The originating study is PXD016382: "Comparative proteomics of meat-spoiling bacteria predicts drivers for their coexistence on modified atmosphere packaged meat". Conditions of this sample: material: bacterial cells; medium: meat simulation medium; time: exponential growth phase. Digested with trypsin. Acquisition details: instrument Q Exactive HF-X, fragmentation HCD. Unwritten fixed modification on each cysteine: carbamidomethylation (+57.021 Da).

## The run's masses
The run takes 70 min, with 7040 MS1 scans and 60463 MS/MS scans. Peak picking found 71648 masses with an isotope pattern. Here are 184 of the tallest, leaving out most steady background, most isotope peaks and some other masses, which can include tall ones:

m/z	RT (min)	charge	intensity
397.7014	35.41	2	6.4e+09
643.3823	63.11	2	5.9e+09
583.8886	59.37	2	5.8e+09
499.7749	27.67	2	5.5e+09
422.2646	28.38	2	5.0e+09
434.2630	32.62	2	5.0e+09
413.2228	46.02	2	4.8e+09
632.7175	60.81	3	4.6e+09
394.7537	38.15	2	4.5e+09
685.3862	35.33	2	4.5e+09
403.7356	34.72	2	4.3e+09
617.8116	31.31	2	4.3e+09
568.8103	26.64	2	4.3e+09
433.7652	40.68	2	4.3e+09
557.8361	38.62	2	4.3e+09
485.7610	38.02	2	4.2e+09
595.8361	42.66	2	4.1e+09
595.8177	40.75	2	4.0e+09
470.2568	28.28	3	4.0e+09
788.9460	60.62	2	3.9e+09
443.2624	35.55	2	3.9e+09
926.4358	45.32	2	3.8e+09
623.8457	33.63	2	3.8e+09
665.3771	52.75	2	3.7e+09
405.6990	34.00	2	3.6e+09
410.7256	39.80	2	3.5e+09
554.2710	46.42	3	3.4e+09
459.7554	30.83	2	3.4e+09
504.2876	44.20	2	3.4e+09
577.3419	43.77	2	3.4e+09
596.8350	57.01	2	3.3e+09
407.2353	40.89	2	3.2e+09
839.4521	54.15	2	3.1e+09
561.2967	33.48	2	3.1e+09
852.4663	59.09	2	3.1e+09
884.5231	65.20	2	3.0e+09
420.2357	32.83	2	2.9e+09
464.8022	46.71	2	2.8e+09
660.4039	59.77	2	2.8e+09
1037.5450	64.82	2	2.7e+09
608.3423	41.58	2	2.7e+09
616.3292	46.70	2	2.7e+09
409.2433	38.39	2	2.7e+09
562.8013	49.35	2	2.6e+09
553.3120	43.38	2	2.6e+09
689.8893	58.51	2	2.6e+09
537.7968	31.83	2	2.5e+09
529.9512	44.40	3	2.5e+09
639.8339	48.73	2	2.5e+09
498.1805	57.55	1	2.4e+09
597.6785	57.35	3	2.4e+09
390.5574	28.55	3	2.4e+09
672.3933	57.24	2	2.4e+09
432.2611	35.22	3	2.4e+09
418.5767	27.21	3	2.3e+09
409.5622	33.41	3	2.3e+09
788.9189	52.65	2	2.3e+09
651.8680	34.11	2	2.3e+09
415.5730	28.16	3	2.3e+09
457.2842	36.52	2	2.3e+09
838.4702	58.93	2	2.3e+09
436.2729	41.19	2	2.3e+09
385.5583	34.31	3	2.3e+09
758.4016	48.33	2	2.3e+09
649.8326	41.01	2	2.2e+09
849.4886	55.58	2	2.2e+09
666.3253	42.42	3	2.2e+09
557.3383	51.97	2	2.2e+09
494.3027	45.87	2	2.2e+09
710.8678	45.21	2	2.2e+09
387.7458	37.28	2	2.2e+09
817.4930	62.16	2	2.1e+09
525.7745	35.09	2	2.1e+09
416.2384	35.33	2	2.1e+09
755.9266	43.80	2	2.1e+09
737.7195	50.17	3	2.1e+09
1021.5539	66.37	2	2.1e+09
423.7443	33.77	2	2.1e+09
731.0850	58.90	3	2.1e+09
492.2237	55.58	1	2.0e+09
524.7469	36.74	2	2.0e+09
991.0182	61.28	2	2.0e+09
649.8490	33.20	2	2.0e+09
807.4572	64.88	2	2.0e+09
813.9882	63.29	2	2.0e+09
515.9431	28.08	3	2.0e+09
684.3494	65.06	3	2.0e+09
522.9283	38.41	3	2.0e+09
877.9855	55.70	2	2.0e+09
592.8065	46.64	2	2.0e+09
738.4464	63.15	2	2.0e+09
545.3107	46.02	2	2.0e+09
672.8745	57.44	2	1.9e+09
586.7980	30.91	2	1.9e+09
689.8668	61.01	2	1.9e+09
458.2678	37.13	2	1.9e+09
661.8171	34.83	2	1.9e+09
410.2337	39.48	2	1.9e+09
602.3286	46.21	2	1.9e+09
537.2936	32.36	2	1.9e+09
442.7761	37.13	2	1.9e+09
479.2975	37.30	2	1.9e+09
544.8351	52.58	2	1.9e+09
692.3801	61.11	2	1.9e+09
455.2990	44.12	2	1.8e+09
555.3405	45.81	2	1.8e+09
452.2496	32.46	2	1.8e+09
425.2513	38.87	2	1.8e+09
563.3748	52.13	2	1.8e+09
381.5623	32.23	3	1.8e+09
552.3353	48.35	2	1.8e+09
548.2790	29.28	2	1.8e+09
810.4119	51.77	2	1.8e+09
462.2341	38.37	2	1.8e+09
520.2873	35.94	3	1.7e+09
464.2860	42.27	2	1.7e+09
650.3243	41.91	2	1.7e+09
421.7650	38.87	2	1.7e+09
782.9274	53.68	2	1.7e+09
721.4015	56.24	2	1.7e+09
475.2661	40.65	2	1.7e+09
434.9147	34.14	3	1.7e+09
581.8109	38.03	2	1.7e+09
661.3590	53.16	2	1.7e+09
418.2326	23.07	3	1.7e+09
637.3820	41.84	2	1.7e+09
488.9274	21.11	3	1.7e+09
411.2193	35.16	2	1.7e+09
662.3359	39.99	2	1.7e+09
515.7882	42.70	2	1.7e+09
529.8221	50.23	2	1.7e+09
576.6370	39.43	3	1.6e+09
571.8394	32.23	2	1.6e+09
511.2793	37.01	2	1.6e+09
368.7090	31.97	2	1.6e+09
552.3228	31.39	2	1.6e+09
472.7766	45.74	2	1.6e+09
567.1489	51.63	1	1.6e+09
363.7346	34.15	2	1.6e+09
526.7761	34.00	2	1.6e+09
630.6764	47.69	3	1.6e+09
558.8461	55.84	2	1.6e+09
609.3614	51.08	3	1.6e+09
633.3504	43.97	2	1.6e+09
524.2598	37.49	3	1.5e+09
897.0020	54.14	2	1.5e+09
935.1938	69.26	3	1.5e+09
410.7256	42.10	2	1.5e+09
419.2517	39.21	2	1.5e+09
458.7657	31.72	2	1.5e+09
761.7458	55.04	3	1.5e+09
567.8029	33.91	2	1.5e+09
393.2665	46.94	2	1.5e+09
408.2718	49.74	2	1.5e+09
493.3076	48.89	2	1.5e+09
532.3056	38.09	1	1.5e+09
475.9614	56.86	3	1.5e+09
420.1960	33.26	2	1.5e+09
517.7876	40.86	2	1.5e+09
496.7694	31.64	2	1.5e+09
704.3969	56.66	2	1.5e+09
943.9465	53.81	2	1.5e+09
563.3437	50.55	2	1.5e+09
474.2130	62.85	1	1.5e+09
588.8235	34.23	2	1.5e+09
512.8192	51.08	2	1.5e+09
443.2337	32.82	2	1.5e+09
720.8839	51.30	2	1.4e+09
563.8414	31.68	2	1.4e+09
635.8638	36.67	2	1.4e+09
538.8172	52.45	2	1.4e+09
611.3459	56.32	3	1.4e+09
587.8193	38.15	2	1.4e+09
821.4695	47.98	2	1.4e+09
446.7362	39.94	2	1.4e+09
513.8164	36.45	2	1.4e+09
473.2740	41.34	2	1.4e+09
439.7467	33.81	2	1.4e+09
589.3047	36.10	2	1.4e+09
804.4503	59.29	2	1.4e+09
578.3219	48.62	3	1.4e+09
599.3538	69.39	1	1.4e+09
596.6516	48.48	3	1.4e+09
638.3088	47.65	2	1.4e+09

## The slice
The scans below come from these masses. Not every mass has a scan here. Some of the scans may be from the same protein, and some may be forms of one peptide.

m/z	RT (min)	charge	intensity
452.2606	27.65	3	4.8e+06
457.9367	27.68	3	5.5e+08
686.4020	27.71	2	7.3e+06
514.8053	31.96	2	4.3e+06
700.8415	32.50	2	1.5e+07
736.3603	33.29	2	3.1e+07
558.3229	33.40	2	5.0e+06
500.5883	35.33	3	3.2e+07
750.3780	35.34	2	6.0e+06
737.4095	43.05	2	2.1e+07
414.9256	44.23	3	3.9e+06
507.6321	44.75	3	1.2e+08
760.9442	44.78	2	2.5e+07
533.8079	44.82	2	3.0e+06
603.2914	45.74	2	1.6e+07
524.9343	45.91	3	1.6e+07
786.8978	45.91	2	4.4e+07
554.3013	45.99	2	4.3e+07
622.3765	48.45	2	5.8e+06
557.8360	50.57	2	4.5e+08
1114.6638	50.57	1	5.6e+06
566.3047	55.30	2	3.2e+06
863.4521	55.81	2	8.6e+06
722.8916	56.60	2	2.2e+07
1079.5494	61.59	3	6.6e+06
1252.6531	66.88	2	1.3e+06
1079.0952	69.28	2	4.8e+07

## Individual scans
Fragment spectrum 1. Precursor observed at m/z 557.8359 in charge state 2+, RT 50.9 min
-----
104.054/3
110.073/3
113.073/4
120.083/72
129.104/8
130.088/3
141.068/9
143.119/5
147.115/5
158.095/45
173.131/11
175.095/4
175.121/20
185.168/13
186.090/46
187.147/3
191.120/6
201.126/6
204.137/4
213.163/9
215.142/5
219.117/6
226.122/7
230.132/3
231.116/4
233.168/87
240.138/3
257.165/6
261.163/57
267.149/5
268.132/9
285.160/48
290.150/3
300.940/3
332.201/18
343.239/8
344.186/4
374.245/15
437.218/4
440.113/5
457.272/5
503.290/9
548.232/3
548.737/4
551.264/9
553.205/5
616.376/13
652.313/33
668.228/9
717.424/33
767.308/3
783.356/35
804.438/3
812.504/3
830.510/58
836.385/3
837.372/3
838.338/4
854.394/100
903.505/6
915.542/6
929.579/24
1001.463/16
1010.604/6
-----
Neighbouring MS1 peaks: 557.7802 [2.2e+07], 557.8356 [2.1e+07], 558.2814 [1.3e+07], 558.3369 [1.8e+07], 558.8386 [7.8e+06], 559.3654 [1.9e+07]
Rank 1: NAVLTLELGGK - 0.99
Protein: Large ribosomal subunit protein bL25 (ctc, A0A1D2L6R4)
Marked peaks: y1 at 147.115, y2 at 204.137, y3 at 261.163, y4 at 374.245, y5 at 503.290, y6 at 616.376, y7 at 717.424, y8 at 830.510, y9 at 929.579, b2 at 186.090, b3 at 285.160, y1-H2O at 129.104, y1-NH3 at 130.088, y8-H2O at 812.504, b3-H2O at 267.149, b3-NH3 at 268.132, a2 at 158.095, a3 at 257.165, TLE internal at 344.186, LTLE internal at 457.272
Probably mixed in: LFAMTNFDR, 2+, precursor 557.78. Ions: y1 at 175.121, y2 at 290.150, b3 at 332.201, y3 at 437.218, y4 at 551.264, y5 at 652.313, y6 at 783.356, y7 at 854.394, y8 at 1001.463

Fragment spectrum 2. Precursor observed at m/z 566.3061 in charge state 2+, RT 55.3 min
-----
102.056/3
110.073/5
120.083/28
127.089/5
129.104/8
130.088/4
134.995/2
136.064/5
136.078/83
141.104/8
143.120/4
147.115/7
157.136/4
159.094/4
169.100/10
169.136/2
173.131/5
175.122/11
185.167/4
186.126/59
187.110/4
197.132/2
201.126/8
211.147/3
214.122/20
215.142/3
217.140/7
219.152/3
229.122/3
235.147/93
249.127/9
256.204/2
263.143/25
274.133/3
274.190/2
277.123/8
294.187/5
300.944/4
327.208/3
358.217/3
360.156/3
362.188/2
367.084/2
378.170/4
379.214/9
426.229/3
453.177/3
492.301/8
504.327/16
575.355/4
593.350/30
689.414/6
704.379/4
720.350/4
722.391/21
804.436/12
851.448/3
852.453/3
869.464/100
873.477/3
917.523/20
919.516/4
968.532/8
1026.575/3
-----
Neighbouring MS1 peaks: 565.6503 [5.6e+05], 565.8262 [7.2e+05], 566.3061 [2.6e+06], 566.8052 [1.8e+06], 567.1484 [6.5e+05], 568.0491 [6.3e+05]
Rank 1: YVFETLGFR - 0.99
Protein: N-acetyltransferase (CNY62_03755, A0A291BWM2)
Marked peaks: y1 at 175.122, y3 at 379.214, y4 at 492.301, y5 at 593.350, y6 at 722.391, y7 at 869.464, y8 at 968.532, b2 at 263.143, y3-NH3 at 362.188, y6-H2O at 704.379, y7-H2O at 851.448, y7-H2O 2+ at 426.229, a2 at 235.147, TL-H2O internal at 197.132, TL internal at 215.142, FE-CO internal at 249.127, FE internal at 277.123, FET internal at 378.170, imm. E at 102.056, imm. F at 120.083, imm. Y at 136.078

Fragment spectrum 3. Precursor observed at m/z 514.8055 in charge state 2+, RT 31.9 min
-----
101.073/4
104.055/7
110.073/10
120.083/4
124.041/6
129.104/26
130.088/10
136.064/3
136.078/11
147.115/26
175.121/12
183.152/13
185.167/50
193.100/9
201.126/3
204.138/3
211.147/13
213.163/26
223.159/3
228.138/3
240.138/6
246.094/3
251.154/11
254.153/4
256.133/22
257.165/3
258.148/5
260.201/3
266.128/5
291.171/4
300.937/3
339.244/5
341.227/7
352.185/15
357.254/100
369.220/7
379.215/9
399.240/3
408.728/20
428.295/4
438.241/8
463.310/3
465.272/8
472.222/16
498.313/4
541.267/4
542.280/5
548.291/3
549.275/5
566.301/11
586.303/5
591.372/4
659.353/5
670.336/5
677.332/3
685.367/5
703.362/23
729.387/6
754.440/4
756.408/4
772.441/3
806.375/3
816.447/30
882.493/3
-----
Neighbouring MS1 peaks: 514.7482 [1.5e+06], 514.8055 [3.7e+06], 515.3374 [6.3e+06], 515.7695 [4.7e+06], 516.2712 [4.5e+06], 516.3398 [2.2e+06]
Rank 1: VILHQYQK - 0.99
Protein: Large ribosomal subunit protein bL25 (ctc, A0A1D2L6R4)
Marked peaks: y1 at 147.115, y3 at 438.241, y4 at 566.301, y5 at 703.362, y5 2+ at 352.185, y6 at 816.447, y6 2+ at 408.728, y7 2+ at 465.272, b2 at 213.163, b4 at 463.310, b5 at 591.372, b6 at 754.440, b7 at 882.493, y1-H2O at 129.104, y1-NH3 at 130.088, y2-H2O at 257.165, y2-NH3 at 258.148, y4-H2O at 548.291, y4-NH3 at 549.275, a2 at 185.167, LH-CO internal at 223.159, LH internal at 251.154, HQ internal at 266.128, LHQ internal at 379.215, LHQY internal at 542.280, imm. Q at 101.073, imm. H at 110.073, imm. Y at 136.078

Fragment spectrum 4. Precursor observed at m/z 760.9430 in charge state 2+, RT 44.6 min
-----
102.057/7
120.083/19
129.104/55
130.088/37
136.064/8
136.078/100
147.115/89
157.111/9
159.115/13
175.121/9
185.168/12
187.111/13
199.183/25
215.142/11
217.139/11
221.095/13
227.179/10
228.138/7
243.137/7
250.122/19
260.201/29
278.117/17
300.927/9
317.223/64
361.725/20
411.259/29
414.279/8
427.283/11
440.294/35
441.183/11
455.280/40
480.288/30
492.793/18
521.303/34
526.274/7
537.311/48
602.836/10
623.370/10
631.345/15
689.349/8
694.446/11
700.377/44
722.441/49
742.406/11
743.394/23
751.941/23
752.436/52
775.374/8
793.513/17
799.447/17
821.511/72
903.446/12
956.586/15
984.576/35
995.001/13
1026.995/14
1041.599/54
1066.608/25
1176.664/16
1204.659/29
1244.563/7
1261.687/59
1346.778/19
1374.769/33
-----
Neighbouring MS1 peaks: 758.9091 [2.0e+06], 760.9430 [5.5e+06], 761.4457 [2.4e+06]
Rank 1: RAGAVPAVVYGYGIK - 0.99
Protein: Large ribosomal subunit protein bL25 (ctc, A0A1D2L6R4)
Marked peaks: y1 at 147.115, y2 at 260.201, y3 at 317.223, y4 at 480.288, y5 at 537.311, y6 at 700.377, y7 at 799.447, y10 at 1066.608, b5 at 455.280, b7 at 623.370, b8 at 722.441, b8 2+ at 361.725, b9 at 821.511, b9 2+ at 411.259, b10 at 984.576, b10 2+ at 492.793, b11 at 1041.599, b11 2+ at 521.303, b12 at 1204.659, b12 2+ at 602.836, b13 at 1261.687, b13 2+ at 631.345, b14 at 1374.769, y1-H2O at 129.104, y1-NH3 at 130.088, a5 at 427.283, a8 at 694.446, a9 at 793.513, a10 at 956.586, a12 at 1176.664, a14 at 1346.778, precursor-H2O 2+ at 751.941, precursor-NH3 2+ at 752.436, YG internal at 221.095, GAV internal at 228.138, GYG internal at 278.117, YGYG internal at 441.183, imm. Y at 136.078

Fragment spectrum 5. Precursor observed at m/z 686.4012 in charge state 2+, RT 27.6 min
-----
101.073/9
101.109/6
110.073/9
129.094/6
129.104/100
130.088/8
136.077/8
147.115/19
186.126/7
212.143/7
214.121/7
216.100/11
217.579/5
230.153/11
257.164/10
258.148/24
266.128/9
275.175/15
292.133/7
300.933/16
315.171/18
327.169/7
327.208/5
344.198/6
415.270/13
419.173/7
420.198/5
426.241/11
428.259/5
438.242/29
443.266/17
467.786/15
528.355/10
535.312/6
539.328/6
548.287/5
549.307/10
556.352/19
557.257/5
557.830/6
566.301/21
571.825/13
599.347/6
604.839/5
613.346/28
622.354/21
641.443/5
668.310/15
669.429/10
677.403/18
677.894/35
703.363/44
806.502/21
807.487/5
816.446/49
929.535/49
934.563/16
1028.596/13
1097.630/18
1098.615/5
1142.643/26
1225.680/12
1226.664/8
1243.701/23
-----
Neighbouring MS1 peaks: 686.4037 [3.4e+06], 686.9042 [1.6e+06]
Relative to scan 3, the neutral mass is about 343.19 Da heavier. Recurring here: scan 3's y1, y3, y4, y5 and y6. Moved by the same mass: scan 3's b2 to 556.352 (b5 here), b4 to 806.502 (b7 here), b5 to 934.563 (b8 here), b6 to 1097.630 (b9 here), b7 to 1225.680 (b10 here).
Rank 1: KTNVILHQYQK - 0.99
Protein: Large ribosomal subunit protein bL25 (ctc, A0A1D2L6R4)
Marked peaks: y1 at 147.115, y2 at 275.175, y3 at 438.242, y4 at 566.301, y5 at 703.363, y6 at 816.446, y7 at 929.535, y8 at 1028.596, y9 at 1142.643, y9 2+ at 571.825, y10 at 1243.701, y10 2+ at 622.354, b2 at 230.153, b3 at 344.198, b4 at 443.266, b5 at 556.352, b6 at 669.429, b7 at 806.502, b8 at 934.563, b8 2+ at 467.786, b9 at 1097.630, b9 2+ at 549.307, b10 at 1225.680, b10 2+ at 613.346, y1-H2O at 129.104, y1-NH3 at 130.088, y2-H2O at 257.164, y2-NH3 at 258.148, y4-H2O at 548.287, y10-NH3 at 1226.664, b2-H2O at 212.143, b3-NH3 at 327.169, b4-NH3 at 426.241, b5-NH3 at 539.328, b10-NH3 2+ at 604.839, a1 at 101.109, a4 at 415.270, a5 at 528.355, a6 at 641.443, precursor-H2O 2+ at 677.403, precursor-NH3 2+ at 677.894, NV-CO internal at 186.126, NV internal at 214.121, TN internal at 216.100, HQ internal at 266.128, QY internal at 292.133, TNV internal at 315.171, NVI internal at 327.208, TNVI internal at 428.259, HQYQ internal at 557.257, imm. Q at 101.073, imm. H at 110.073, imm. Y at 136.077

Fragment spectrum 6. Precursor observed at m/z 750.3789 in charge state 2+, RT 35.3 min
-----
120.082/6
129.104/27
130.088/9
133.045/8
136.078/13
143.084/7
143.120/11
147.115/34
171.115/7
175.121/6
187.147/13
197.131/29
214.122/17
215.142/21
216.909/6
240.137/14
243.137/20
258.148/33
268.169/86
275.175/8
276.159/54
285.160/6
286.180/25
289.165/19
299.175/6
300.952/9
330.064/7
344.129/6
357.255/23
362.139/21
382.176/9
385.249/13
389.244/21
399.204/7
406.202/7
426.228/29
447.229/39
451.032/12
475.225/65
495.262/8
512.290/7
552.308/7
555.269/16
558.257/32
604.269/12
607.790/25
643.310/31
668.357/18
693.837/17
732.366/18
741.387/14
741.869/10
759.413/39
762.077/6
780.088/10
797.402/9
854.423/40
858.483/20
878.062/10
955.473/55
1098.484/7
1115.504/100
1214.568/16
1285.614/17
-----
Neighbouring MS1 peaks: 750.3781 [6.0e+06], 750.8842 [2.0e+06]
Rank 1: LTAVCTGELEHGGR - 0.99
Protein: S-adenosylmethionine:tRNA ribosyltransferase-isomerase (queA, A0A1D2KIQ1)
Marked peaks: y1 at 175.121, y3 at 289.165, y4 at 426.228, y5 at 555.269, y6 at 668.357, y7 at 797.402, y7 2+ at 399.204, y8 at 854.423, y9 at 955.473, y10 at 1115.504, y10 2+ at 558.257, y11 at 1214.568, y11 2+ at 607.790, y12 at 1285.614, y12 2+ at 643.310, y13 2+ at 693.837, b2 at 215.142, b3 at 286.180, b4 at 385.249, y10-NH3 at 1098.484, b2-H2O at 197.131, b3-H2O at 268.169, a2 at 187.147, a4 at 357.255, precursor-NH3 2+ at 741.869, AV-CO internal at 143.120, AV internal at 171.115, EL internal at 243.137, imm. C(cam) at 133.045

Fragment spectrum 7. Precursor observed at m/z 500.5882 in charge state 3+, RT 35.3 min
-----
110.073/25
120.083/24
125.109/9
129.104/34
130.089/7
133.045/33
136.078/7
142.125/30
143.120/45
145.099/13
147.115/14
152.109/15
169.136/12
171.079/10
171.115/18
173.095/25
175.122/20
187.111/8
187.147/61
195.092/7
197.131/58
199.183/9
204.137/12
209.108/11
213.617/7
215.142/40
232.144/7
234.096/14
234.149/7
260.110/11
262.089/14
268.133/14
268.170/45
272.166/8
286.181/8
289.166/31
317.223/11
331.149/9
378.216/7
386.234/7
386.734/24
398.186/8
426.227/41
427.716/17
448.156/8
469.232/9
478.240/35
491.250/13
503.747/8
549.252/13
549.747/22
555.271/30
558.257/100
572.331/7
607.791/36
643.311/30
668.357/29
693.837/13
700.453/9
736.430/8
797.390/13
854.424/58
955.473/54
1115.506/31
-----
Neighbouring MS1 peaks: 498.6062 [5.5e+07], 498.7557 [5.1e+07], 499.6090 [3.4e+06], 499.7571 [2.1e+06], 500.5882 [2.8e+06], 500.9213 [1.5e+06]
The same neutral mass as scan 6, in a different charge state and at about the same time. The peaks in common include that scan's y6, y8, y9, y10, y10 2+, y11 2+, y12 2+ and y13 2+.
Rank 1: LTAVCTGELEHGGR - 0.99
Protein: S-adenosylmethionine:tRNA ribosyltransferase-isomerase (queA, A0A1D2KIQ1)
Marked peaks: y1 at 175.122, y2 at 232.144, y3 at 289.166, y4 at 426.227, y4 2+ at 213.617, y5 at 555.271, y6 at 668.357, y8 at 854.424, y8 2+ at 427.716, y9 at 955.473, y9 2+ at 478.240, y10 at 1115.506, y10 2+ at 558.257, y11 2+ at 607.791, y12 2+ at 643.311, y13 2+ at 693.837, b2 at 215.142, b3 at 286.181, y9-H2O 2+ at 469.232, y10-H2O 2+ at 549.252, y10-NH3 2+ at 549.747, b2-H2O at 197.131, b3-H2O at 268.170, a2 at 187.147, AV-CO internal at 143.120, TA-CO internal at 145.099, AV internal at 171.115, TA internal at 173.095, HG internal at 195.092, CT-CO internal at 234.096, VC internal at 260.110, CT internal at 262.089, TAV internal at 272.166, AVC internal at 331.149, CTGE internal at 448.156, imm. H at 110.073, imm. C(cam) at 133.045

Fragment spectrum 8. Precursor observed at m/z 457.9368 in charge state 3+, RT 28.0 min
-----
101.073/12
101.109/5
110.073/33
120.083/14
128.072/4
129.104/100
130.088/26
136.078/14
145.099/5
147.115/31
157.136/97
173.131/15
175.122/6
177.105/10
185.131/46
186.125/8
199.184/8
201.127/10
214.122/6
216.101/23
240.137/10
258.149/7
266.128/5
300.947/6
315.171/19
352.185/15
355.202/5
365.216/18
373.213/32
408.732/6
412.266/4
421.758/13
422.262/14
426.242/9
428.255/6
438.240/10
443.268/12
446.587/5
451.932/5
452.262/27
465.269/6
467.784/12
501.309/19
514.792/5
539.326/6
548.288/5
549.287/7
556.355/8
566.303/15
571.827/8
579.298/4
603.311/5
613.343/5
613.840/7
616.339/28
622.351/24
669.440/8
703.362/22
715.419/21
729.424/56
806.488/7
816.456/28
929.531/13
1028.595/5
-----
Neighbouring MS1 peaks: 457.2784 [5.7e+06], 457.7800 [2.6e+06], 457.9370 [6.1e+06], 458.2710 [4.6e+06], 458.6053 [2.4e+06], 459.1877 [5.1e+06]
The same neutral mass as scan 5, in a different charge state and at about the same time. The peaks in common include scan 5's y3, y4, y5, y6, y7, y8, y9 2+ and y10 2+.
Rank 1: KTNVILHQYQK - 0.99
Protein: Large ribosomal subunit protein bL25 (ctc, A0A1D2L6R4)
Marked peaks: y1 at 147.115, y3 at 438.240, y4 at 566.303, y5 at 703.362, y5 2+ at 352.185, y6 at 816.456, y6 2+ at 408.732, y7 at 929.531, y7 2+ at 465.269, y8 at 1028.595, y9 2+ at 571.827, y10 2+ at 622.351, b4 at 443.268, b5 at 556.355, b6 at 669.440, b7 at 806.488, b8 2+ at 467.784, b10 2+ at 613.343, y1-H2O at 129.104, y1-NH3 at 130.088, y2-NH3 at 258.149, y4-H2O at 548.288, y10-NH3 2+ at 613.840, b4-NH3 at 426.242, b5-NH3 at 539.326, a1 at 101.109, precursor-H2O 3+ at 451.932, precursor-NH3 3+ at 452.262, TNV internal at 315.171, TNVI internal at 428.255, imm. Q at 101.073, imm. H at 110.073, imm. Y at 136.078

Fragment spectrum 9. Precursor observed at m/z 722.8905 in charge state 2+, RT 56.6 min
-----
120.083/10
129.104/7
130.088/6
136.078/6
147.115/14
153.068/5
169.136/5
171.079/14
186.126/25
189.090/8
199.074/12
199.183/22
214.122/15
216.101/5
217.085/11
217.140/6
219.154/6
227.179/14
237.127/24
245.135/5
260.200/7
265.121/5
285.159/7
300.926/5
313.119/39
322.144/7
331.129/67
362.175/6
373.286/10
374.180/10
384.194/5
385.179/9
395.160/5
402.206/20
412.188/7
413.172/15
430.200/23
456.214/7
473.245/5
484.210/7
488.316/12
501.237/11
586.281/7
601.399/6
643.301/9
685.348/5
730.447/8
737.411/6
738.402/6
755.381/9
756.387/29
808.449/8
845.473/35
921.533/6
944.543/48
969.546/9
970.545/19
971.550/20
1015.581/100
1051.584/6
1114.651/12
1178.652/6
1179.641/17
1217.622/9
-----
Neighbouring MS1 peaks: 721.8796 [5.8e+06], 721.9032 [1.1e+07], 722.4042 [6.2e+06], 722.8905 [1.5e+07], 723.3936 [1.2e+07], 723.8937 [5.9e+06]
Rank 1: N(+0.98)TNVAVDEIDLIK - 0.65 or NTN(+0.98)VAVDEIDLIK - 0.30
Protein: Large ribosomal subunit protein bL25 (ctc, A0A1D2L6R4)
Marked peaks for the first candidate: y1 at 147.115, y2 at 260.200, y3 at 373.286, y4 at 488.316, y5 at 601.399, y6 at 730.447, y7 at 845.473, y8 at 944.543, y9 at 1015.581, y10 at 1114.651, b2 at 217.085, b3 at 331.129, b4 at 430.200, b5 at 501.237, y1-H2O at 129.104, y1-NH3 at 130.088, b2-H2O at 199.074, b3-H2O at 313.119, b4-H2O at 412.188, b4-NH3 at 413.172, b5-NH3 at 484.210, a2 at 189.090, a4 at 402.206, a5 at 473.245, NV-CO internal at 186.126, LI-CO internal at 199.183, NV internal at 214.122, TN internal at 216.101, LI internal at 227.179, NVA internal at 285.159

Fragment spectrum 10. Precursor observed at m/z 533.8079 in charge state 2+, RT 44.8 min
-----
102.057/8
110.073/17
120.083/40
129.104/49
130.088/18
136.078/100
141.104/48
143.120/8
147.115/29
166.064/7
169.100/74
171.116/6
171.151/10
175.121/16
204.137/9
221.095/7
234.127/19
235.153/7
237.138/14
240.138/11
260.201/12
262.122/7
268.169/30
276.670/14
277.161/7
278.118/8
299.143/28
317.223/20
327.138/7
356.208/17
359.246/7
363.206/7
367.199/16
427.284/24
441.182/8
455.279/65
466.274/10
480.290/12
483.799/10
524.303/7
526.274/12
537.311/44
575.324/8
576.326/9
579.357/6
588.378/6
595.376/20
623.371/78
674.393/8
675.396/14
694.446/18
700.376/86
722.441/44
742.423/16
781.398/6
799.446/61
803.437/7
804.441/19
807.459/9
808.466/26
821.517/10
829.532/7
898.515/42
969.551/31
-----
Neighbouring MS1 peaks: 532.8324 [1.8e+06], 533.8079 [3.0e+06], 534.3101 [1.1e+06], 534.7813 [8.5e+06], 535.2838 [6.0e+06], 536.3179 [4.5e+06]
Relative to scan 4, this peptide measures about 454.27 Da lighter. Shared peaks include that scan's y1, y2, y3, y4, y5, y6 and y7. Shifted by that mass: scan 4's b7 to 169.100 (b2 here), b8 to 268.169 (b3 here).
Rank 1: PAVVYGYGIK - 0.99
Protein: Large ribosomal subunit protein bL25 (ctc, A0A1D2L6R4)
Marked peaks: y1 at 147.115, y2 at 260.201, y3 at 317.223, y4 at 480.290, y5 at 537.311, y6 at 700.376, y7 at 799.446, y8 at 898.515, y9 at 969.551, b2 at 169.100, b3 at 268.169, y1-H2O at 129.104, y1-NH3 at 130.088, a2 at 141.104, AV-CO internal at 143.120, AV internal at 171.116, YG internal at 221.095, GYG internal at 278.118, YGYG internal at 441.182, imm. Y at 136.078

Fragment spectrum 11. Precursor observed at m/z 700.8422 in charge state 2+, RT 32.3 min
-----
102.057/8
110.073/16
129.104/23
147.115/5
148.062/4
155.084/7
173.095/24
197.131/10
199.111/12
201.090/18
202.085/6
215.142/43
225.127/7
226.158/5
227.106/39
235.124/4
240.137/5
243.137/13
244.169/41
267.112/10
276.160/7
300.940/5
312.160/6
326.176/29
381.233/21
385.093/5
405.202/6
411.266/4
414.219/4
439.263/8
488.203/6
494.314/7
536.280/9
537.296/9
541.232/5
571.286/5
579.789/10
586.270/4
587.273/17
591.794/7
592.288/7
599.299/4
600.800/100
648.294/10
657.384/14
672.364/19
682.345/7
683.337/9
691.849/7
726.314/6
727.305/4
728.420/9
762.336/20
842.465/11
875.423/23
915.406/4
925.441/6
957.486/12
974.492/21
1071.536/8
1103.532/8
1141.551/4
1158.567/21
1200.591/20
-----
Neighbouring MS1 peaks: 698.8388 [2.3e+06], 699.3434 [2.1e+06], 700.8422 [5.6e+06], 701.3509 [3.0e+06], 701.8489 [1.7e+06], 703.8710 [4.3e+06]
Rank 1: AEPEVINGGEEKE - 0.99
Protein: Large ribosomal subunit protein bL25 (ctc, A0A1D2L6R4)
Marked peaks: y1 at 148.062, y2 at 276.160, y3 at 405.202, y6 at 648.294, y7 at 762.336, y8 at 875.423, y9 at 974.492, y10 at 1103.532, y11 at 1200.591, y11 2+ at 600.800, b2 at 201.090, y11-H2O 2+ at 591.794, y11-NH3 2+ at 592.288, a2 at 173.095, PEV internal at 326.176, PEVI internal at 439.263, imm. E at 102.057

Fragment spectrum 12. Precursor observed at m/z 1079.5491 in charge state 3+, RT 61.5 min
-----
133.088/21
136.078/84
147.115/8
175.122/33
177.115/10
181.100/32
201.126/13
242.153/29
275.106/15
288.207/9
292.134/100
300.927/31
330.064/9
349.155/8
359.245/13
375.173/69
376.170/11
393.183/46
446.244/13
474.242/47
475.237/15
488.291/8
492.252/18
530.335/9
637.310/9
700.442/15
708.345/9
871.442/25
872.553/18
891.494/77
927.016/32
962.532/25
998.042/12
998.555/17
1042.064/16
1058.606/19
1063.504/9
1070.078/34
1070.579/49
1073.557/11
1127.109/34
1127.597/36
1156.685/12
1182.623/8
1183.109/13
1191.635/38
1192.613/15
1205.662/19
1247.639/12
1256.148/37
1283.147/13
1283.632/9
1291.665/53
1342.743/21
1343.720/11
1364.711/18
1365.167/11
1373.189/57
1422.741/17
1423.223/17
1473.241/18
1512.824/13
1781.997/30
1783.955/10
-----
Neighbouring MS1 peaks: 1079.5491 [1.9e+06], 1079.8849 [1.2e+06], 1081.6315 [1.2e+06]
Rank 1: YQTVYAEENGSAAAPTAGLHFTNELLEAIR - 0.99
Protein: S-adenosylmethionine:tRNA ribosyltransferase-isomerase (queA, A0A1D2KIQ1)
Marked peaks: y1 at 175.122, y2 at 288.207, y3 at 359.245, y4 at 488.291, y9 at 1058.606, y10 at 1205.662, y11 at 1342.743, y13 at 1512.824, y16 at 1781.997, y16 2+ at 891.494, y17 2+ at 927.016, y18 2+ at 962.532, y19 2+ at 998.042, y21 2+ at 1070.078, y22 2+ at 1127.109, y23 2+ at 1191.635, y24 2+ at 1256.148, y25 2+ at 1291.665, y26 2+ at 1373.189, y27 2+ at 1422.741, b2 at 292.134, b3 at 393.183, b4 at 492.252, y23-H2O 2+ at 1182.623, y23-NH3 2+ at 1183.109, y24-NH3 2+ at 1247.639, y25-NH3 2+ at 1283.147, b2-NH3 at 275.106, b3-H2O at 375.173, b4-H2O at 474.242, b5-H2O at 637.310, b6-H2O at 708.345, TV internal at 201.126, AGL internal at 242.153, imm. Y at 136.078, y21 2+ isotope at 1070.579

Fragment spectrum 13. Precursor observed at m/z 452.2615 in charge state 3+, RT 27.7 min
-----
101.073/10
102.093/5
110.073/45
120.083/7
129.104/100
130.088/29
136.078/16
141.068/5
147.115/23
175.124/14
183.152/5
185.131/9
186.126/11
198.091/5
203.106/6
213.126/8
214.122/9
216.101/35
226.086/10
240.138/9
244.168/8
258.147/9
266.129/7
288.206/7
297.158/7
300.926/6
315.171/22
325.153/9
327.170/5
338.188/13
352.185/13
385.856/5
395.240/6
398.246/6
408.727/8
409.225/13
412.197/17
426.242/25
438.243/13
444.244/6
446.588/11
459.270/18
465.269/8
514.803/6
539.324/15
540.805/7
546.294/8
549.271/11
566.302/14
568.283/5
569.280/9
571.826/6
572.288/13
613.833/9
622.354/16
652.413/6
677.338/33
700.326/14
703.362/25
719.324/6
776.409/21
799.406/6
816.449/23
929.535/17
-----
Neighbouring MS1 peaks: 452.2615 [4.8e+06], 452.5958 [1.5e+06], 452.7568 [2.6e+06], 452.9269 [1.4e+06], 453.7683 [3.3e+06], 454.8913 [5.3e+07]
Rank 1: unknown

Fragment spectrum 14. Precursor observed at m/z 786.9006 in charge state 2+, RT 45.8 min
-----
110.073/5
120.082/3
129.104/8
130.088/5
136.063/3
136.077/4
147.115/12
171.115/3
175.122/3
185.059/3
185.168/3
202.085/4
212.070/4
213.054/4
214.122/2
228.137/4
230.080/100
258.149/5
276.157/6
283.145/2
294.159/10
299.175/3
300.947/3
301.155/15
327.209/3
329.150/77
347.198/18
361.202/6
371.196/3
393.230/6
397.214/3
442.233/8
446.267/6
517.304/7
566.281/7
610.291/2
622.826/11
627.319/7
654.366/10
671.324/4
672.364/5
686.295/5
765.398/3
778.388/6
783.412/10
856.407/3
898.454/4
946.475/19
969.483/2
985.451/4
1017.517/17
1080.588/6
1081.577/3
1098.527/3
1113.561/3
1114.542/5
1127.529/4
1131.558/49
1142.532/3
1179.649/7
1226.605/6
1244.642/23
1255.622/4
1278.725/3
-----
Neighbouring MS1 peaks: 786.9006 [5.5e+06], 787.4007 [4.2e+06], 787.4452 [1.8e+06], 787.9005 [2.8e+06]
Rank 1: DNVINAYEHAVAEK - 0.99
Protein: S-adenosylmethionine:tRNA ribosyltransferase-isomerase (queA, A0A1D2KIQ1)
Marked peaks: y1 at 147.115, y2 at 276.157, y3 at 347.198, y4 at 446.267, y5 at 517.304, y6 at 654.366, y7 at 783.412, y8 at 946.475, y9 at 1017.517, y10 at 1131.558, y10 2+ at 566.281, y11 at 1244.642, y11 2+ at 622.826, y12 2+ at 672.364, b2 at 230.080, b3 at 329.150, b4 at 442.233, b6 at 627.319, b10 at 1127.529, b11 at 1226.605, y1-H2O at 129.104, y1-NH3 at 130.088, y2-H2O at 258.149, y7-H2O at 765.398, b2-H2O at 212.070, b2-NH3 at 213.054, b6-NH3 at 610.291, a2 at 202.085, a3 at 301.155, precursor-NH3 2+ at 778.388, AV internal at 171.115, NV internal at 214.122, IN internal at 228.137, INA internal at 299.175, NVI internal at 327.209, AVAE internal at 371.196, imm. H at 110.073, imm. Y at 136.077

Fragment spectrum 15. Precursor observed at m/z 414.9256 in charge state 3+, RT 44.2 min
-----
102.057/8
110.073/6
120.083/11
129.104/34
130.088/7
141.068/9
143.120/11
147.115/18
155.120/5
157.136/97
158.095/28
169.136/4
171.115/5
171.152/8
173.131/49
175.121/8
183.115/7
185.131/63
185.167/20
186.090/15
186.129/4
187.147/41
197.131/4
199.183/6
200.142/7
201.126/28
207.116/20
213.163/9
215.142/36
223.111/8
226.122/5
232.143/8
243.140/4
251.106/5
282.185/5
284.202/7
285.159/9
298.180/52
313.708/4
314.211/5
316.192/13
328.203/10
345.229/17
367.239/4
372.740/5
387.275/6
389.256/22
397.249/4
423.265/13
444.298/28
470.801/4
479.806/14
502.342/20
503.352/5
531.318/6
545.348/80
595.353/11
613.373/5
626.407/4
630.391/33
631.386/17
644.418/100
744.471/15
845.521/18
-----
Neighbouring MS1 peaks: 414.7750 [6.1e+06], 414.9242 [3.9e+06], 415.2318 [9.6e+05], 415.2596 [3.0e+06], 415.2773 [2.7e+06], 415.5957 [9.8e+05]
Against scan 1, this peptide measures about 128.10 Da heavier. Recurring here: that scan's b2, b3 and y1. Shifted by that mass: that scan's y3 to 389.256 (y4 here), y4 to 502.342 (y5 here), y5 to 631.386 (y6 here), y6 to 744.471 (y7 here), y7 to 845.521 (y8 here).
Rank 1: NAVLTLELGGKK - 0.99
Protein: Large ribosomal subunit protein bL25 (ctc, A0A1D2L6R4)
Marked peaks: y1 at 147.115, y4 at 389.256, y5 at 502.342, y6 at 631.386, y7 at 744.471, y7 2+ at 372.740, y8 at 845.521, y8 2+ at 423.265, y9 2+ at 479.806, b2 at 186.090, b3 at 285.159, y1-H2O at 129.104, y1-NH3 at 130.088, y6-H2O at 613.373, y9-H2O 2+ at 470.801, b6-NH3 at 595.353, a2 at 158.095, VLT internal at 314.211, imm. E at 102.057
Probably mixed in: AIVTVLGR, 2+, precursor 414.77. Ions: y1 at 175.121, b2 at 185.131, y2 at 232.143, b3 at 284.202, y3 at 345.229, y4 at 444.298, y5 at 545.348, y6 at 644.418

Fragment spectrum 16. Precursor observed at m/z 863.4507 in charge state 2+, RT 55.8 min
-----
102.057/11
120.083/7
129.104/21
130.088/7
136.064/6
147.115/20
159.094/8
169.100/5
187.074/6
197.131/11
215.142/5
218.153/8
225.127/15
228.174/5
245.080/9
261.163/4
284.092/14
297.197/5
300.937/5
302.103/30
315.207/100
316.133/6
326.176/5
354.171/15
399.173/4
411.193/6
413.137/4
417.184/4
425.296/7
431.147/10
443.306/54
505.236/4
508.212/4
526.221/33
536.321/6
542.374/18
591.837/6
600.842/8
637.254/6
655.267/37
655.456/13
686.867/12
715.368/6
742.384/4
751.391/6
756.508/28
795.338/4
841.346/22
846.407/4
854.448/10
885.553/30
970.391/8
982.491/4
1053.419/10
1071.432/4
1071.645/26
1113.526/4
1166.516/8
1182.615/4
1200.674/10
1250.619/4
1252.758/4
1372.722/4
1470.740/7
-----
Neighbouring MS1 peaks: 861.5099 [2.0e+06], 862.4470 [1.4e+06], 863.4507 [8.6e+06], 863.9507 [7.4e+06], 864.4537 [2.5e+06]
Rank 1: (-17.03)-QLEGDEWETLVKPAK - 0.99
Protein: S-adenosylmethionine:tRNA ribosyltransferase-isomerase (queA, A0A1D2KIQ1)
Marked peaks: y1 at 147.115, y2 at 218.153, y3 at 315.207, y4 at 443.306, y5 at 542.374, y6 at 655.456, y7 at 756.508, y8 at 885.553, y9 2+ at 536.321, y10 at 1200.674, y10 2+ at 600.842, y12 at 1372.722, y12 2+ at 686.867, y13 2+ at 751.391, b2 at 225.127, b3 at 354.171, b4 at 411.193, b5 at 526.221, b6 at 655.267, b7 at 841.346, b8 at 970.391, b9 at 1071.432, y1-H2O at 129.104, y1-NH3 at 130.088, y3-H2O at 297.197, y4-H2O at 425.296, y10-H2O 2+ at 591.837, y13-H2O 2+ at 742.384, b5-H2O at 508.212, b6-H2O at 637.254, b10-H2O at 1166.516, a2 at 197.131, a3 at 326.176, precursor-H2O 2+ at 854.448, PA internal at 169.100, EG internal at 187.074, TL internal at 215.142, VK internal at 228.174, DE internal at 245.080, EGD-H2O internal at 284.092, EGD internal at 302.103, EW internal at 316.133, WET-H2O internal at 399.173, WET internal at 417.184, EGDE internal at 431.147, imm. E at 102.057, imm. W at 159.094

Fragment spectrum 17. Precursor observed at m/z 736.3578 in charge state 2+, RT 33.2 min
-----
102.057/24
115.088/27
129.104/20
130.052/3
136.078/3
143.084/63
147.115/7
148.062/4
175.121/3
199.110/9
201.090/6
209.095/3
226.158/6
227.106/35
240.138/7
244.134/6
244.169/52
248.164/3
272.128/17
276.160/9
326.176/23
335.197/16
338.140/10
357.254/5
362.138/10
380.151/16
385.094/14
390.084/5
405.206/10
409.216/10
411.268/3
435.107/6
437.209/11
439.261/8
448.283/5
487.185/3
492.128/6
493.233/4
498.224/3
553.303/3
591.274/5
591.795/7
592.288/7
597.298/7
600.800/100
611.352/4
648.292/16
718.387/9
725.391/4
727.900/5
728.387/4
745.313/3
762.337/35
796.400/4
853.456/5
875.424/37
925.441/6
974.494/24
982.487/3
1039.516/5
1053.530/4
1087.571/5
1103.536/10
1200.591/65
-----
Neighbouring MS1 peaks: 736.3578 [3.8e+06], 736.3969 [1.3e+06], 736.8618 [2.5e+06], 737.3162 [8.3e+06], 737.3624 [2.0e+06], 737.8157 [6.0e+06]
Relative to scan 11, the neutral mass is about 71.03 Da heavier. Shared peaks include scan 11's y3, y6, y7, y8, y9, y10, y11 and y11 2+. Shifted by that mass: scan 11's b2 to 272.128 (b3 here).
Rank 1: AAEPEVINGGEEKE - 0.99
Protein: Large ribosomal subunit protein bL25 (ctc, A0A1D2L6R4)
Marked peaks: y1 at 148.062, y2 at 276.160, y3 at 405.206, y5 at 591.274, y6 at 648.292, y7 at 762.337, y8 at 875.424, y9 at 974.494, y10 at 1103.536, y11 at 1200.591, y11 2+ at 600.800, b2 at 143.084, b3 at 272.128, b5 at 498.224, b6 at 597.298, y1-H2O at 130.052, y7-NH3 at 745.313, y11-H2O 2+ at 591.795, y11-NH3 2+ at 592.288, a2 at 115.088, a3 at 244.134, EP-CO internal at 199.110, AE internal at 201.090, EP-H2O internal at 209.095, EP internal at 227.106, PEV internal at 326.176, PEVI internal at 439.261, PEVIN internal at 553.303, imm. E at 102.057

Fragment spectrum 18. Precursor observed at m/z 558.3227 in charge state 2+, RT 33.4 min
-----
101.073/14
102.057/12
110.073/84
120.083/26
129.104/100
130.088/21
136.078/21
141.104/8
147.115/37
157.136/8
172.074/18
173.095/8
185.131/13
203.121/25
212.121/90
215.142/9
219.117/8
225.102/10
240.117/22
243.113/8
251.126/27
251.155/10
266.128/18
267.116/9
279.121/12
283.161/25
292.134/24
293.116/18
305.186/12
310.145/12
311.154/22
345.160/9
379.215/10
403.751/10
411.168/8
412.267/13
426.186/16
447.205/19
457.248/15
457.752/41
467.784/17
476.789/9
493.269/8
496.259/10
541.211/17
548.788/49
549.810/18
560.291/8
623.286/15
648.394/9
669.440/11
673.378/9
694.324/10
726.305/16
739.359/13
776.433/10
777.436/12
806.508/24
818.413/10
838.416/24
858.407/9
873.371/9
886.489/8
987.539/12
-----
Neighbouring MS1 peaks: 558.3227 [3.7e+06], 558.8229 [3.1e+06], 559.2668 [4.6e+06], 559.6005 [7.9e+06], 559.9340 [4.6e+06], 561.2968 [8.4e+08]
Relative to scan 5, the neutral mass is about 256.16 Da lighter. Shared peaks include scan 5's b6, b7 and b8 2+. Moved by the same mass: that scan's y4 to 310.145 (y2 here), y5 to 447.205 (y3 here), y6 to 560.291 (y4 here), y7 to 673.378 (y5 here), y9 to 886.489 (y7 here).
Rank 1: KTNVILHQY - 0.98
Protein: Large ribosomal subunit protein bL25 (ctc, A0A1D2L6R4)
Marked peaks: y2 at 310.145, y3 at 447.205, y4 at 560.291, y5 at 673.378, y7 at 886.489, y8 at 987.539, b6 at 669.440, b7 at 806.508, b7 2+ at 403.751, b8 2+ at 467.784, y2-H2O at 292.134, y2-NH3 at 293.116, precursor-NH3 2+ at 549.810, LHQ internal at 379.215, imm. Q at 101.073, imm. H at 110.073, imm. Y at 136.078

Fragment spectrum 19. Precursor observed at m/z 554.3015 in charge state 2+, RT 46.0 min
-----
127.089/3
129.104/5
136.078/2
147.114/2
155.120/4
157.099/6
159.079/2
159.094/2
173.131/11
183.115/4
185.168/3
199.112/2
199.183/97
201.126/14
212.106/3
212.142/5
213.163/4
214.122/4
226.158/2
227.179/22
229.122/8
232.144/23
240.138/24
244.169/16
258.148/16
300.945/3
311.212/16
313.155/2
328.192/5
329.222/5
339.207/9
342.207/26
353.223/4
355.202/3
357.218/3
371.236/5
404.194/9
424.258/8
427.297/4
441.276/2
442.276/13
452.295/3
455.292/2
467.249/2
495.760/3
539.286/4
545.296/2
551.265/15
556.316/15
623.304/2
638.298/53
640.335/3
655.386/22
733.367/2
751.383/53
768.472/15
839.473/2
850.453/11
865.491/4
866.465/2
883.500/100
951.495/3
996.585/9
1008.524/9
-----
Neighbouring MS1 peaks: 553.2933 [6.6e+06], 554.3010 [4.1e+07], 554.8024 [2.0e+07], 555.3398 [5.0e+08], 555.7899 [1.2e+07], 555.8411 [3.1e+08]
Rank 1: VGTVLSFGDGR - 0.99
Protein: S-adenosylmethionine:tRNA ribosyltransferase-isomerase (queA, A0A1D2KIQ1)
Marked peaks: y2 at 232.144, y4 at 404.194, y5 at 551.265, y6 at 638.298, y7 at 751.383, y8 at 850.453, y9 at 951.495, y10 at 1008.524, b2 at 157.099, b3 at 258.148, b4 at 357.218, y7-H2O at 733.367, y9-H2O 2+ at 467.249, y10-H2O 2+ at 495.760, b3-H2O at 240.138, b4-H2O at 339.207, b5-H2O at 452.295, a2 at 129.104, a4 at 329.222, precursor-H2O 2+ at 545.296, GTVL internal at 371.236

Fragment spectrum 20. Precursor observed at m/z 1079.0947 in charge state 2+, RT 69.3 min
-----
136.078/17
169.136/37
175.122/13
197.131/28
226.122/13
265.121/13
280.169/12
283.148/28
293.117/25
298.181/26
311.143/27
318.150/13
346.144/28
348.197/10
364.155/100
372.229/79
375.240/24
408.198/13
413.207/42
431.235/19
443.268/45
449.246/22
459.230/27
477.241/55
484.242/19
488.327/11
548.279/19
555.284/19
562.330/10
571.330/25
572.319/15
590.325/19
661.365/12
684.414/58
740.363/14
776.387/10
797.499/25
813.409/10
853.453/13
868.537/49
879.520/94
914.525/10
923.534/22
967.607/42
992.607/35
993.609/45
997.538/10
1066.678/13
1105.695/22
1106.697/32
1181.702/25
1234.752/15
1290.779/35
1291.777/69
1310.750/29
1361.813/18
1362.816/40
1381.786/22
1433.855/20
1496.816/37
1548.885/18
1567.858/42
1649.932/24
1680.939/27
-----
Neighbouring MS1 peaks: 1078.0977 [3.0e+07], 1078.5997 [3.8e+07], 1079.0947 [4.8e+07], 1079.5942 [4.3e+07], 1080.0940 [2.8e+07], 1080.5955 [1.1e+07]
Rank 1: EYAILADAEDVVAILQAPQK - 0.99
Protein: Large ribosomal subunit protein bL25 (ctc, A0A1D2L6R4)
Marked peaks: y3 at 372.229, y4 at 443.268, y5 at 571.330, y6 at 684.414, y7 at 797.499, y8 at 868.537, y9 at 967.607, y10 at 1066.678, y11 at 1181.702, y12 at 1310.750, y13 at 1381.786, y14 at 1496.816, y15 at 1567.858, y16 at 1680.939, b2 at 293.117, b3 at 364.155, b4 at 477.241, b5 at 590.325, b6 at 661.365, b7 at 776.387, b3-H2O at 346.144, b4-H2O at 459.230, b5-H2O at 572.319, a2 at 265.121, a4 at 449.246, a5 at 562.330, PQ internal at 226.122, YAI internal at 348.197, imm. Y at 136.078

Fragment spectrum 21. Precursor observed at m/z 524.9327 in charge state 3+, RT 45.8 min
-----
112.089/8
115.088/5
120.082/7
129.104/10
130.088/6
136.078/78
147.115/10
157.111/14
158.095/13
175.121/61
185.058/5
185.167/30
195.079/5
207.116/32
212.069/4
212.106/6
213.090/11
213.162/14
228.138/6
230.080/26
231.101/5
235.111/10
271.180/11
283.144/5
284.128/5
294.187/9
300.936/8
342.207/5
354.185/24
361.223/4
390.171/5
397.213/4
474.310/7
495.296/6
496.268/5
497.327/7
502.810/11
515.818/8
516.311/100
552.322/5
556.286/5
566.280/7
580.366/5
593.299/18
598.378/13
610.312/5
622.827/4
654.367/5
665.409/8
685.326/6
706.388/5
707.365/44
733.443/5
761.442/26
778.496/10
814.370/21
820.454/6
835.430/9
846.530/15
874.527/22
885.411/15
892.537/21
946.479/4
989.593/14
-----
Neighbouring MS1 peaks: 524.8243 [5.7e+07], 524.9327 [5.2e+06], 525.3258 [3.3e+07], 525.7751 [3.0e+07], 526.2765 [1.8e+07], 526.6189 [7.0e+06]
Same neutral mass as scan 14, at another charge and at about the same time. The peaks in common include scan 14's b2, y1, y6, y8, y10 2+ and y11 2+.
Rank 1: DNVINAYEHAVAEK - 0.90
Protein: S-adenosylmethionine:tRNA ribosyltransferase-isomerase (queA, A0A1D2KIQ1)
Marked peaks: y1 at 147.115, y6 at 654.367, y8 at 946.479, y10 2+ at 566.280, y11 2+ at 622.827, b2 at 230.080, b5 at 556.286, y1-H2O at 129.104, y1-NH3 at 130.088, b2-H2O at 212.069, imm. Y at 136.078
Probably mixed in: ETLPNAMFK, 2+, precursor 525.78. Ions: b2 at 231.101, y2 at 294.187, y4 at 496.268, y5 at 610.312, y6 at 707.365, y7 at 820.454

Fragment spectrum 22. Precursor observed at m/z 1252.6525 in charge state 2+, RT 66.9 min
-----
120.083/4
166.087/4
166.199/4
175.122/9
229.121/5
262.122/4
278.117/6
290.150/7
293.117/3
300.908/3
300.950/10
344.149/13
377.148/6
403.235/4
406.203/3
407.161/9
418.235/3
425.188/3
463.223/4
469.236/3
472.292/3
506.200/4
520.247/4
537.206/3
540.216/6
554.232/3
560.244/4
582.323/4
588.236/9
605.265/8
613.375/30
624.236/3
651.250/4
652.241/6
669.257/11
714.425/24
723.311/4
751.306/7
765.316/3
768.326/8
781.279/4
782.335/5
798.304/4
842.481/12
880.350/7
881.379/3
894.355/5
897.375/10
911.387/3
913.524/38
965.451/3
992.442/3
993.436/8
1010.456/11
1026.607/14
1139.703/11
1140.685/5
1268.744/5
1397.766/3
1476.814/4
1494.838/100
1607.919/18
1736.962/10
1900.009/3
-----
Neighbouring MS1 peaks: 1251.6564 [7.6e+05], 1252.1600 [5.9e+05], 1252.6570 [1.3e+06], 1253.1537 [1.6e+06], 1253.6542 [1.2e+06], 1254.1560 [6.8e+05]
Rank 1: VEDFNYELPEELIAQTPLLDR - 0.99
Protein: S-adenosylmethionine:tRNA ribosyltransferase-isomerase (queA, A0A1D2KIQ1)
Marked peaks: y1 at 175.122, y2 at 290.150, y3 at 403.235, y5 at 613.375, y6 at 714.425, y7 at 842.481, y8 at 913.524, y9 at 1026.607, y10 at 1139.703, y11 at 1268.744, y12 at 1397.766, y13 at 1494.838, y14 at 1607.919, y15 at 1736.962, y16 at 1900.009, b2 at 229.121, b3 at 344.149, b5 at 605.265, b6 at 768.326, b7 at 897.375, b8 at 1010.456, y13-H2O at 1476.814, b5-NH3 at 588.236, b6-NH3 at 751.306, b7-NH3 at 880.350, b8-H2O at 992.442, b8-NH3 at 993.436, FN internal at 262.122, NY internal at 278.117, YE internal at 293.117, DFN internal at 377.148, YEL internal at 406.203, NYE internal at 407.161, FNY internal at 425.188, ELPE internal at 469.236, NYEL internal at 520.247, DFNY internal at 540.216, FNYE internal at 554.232, PEELI internal at 582.323, imm. F at 120.083

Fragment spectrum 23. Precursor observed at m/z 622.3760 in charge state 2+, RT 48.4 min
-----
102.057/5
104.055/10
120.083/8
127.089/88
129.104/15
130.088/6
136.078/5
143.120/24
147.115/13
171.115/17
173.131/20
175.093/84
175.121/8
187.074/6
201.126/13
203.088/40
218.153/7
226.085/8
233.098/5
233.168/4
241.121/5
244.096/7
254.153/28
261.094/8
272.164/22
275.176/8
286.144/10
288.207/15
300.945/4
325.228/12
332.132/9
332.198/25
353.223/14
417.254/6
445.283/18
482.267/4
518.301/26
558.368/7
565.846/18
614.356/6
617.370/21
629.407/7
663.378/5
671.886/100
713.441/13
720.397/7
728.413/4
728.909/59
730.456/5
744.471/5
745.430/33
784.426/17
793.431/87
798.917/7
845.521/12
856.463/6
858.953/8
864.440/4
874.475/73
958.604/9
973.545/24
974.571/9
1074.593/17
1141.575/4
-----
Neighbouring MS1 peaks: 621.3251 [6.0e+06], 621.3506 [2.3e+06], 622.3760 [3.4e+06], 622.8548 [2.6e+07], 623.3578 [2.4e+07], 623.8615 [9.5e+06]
Against scan 15, the neutral mass is about 0.98 Da heavier. Recurring here: scan 15's y1, y7 and y8. Shifted by that mass: that scan's b2 to 187.074, b3 to 286.144.
Rank 1: N(+0.98)AVLTLELGGKK - 0.80
Protein: Large ribosomal subunit protein bL25 (ctc, A0A1D2L6R4), if the peptide is right
Marked peaks: y1 at 147.115, y7 at 744.471, y8 at 845.521, y9 at 958.604, b2 at 187.074, b3 at 286.144, y1-H2O at 129.104, y1-NH3 at 130.088, y6-NH3 at 614.356, b5-H2O at 482.267, imm. E at 102.057

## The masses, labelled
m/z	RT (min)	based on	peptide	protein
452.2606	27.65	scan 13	unknown	-
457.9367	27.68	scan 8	KTNVILHQYQK	ctc
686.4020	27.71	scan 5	KTNVILHQYQK	ctc
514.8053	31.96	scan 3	VILHQYQK	ctc
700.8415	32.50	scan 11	AEPEVINGGEEKE	ctc
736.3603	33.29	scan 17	AAEPEVINGGEEKE	ctc
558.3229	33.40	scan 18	KTNVILHQY	ctc
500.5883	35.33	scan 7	LTAVCTGELEHGGR	queA
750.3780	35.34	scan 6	LTAVCTGELEHGGR	queA
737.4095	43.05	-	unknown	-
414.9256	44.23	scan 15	NAVLTLELGGKK	ctc
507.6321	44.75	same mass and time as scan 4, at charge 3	RAGAVPAVVYGYGIK	ctc
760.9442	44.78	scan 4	RAGAVPAVVYGYGIK	ctc
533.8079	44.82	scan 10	PAVVYGYGIK	ctc
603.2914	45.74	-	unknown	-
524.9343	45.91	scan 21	DNVINAYEHAVAEK	queA
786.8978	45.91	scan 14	DNVINAYEHAVAEK	queA
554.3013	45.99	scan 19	VGTVLSFGDGR	queA
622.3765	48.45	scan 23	N(+0.98)AVLTLELGGKK (uncertain)	ctc, if the peptide is right
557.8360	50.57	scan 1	NAVLTLELGGK	ctc
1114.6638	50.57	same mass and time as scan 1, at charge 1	NAVLTLELGGK	ctc
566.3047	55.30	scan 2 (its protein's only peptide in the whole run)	YVFETLGFR	N-acetyltransferase (A0A291BWM2) (rests on one peptide)
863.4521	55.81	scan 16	(-17.03)-QLEGDEWETLVKPAK	queA
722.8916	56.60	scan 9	N(+0.98)TNVAVDEIDLIK (site uncertain)	ctc
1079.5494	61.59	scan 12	YQTVYAEENGSAAAPTAGLHFTNELLEAIR	queA
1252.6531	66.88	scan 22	VEDFNYELPEELIAQTPLLDR	queA
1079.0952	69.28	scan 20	EYAILADAEDVVAILQAPQK	ctc

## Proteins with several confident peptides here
- Scans 1, 3, 4, 5, 8, 9, 10, 11, 15, 17, 18 and 20: 11 peptides of Large ribosomal subunit protein bL25 (ctc, A0A1D2L6R4). These scans cover residues 23-50, 58-79, 162-181 and 192-205 of its 205 residues. Scan 23 may belong here too.
- Scans 6, 7, 12, 14, 16, 19, 21 and 22: 6 peptides of S-adenosylmethionine:tRNA ribosyltransferase-isomerase (queA, A0A1D2KIQ1). These scans cover residues 3-23, 86-100, 104-128, 164-193 and 316-329 of its 343 residues.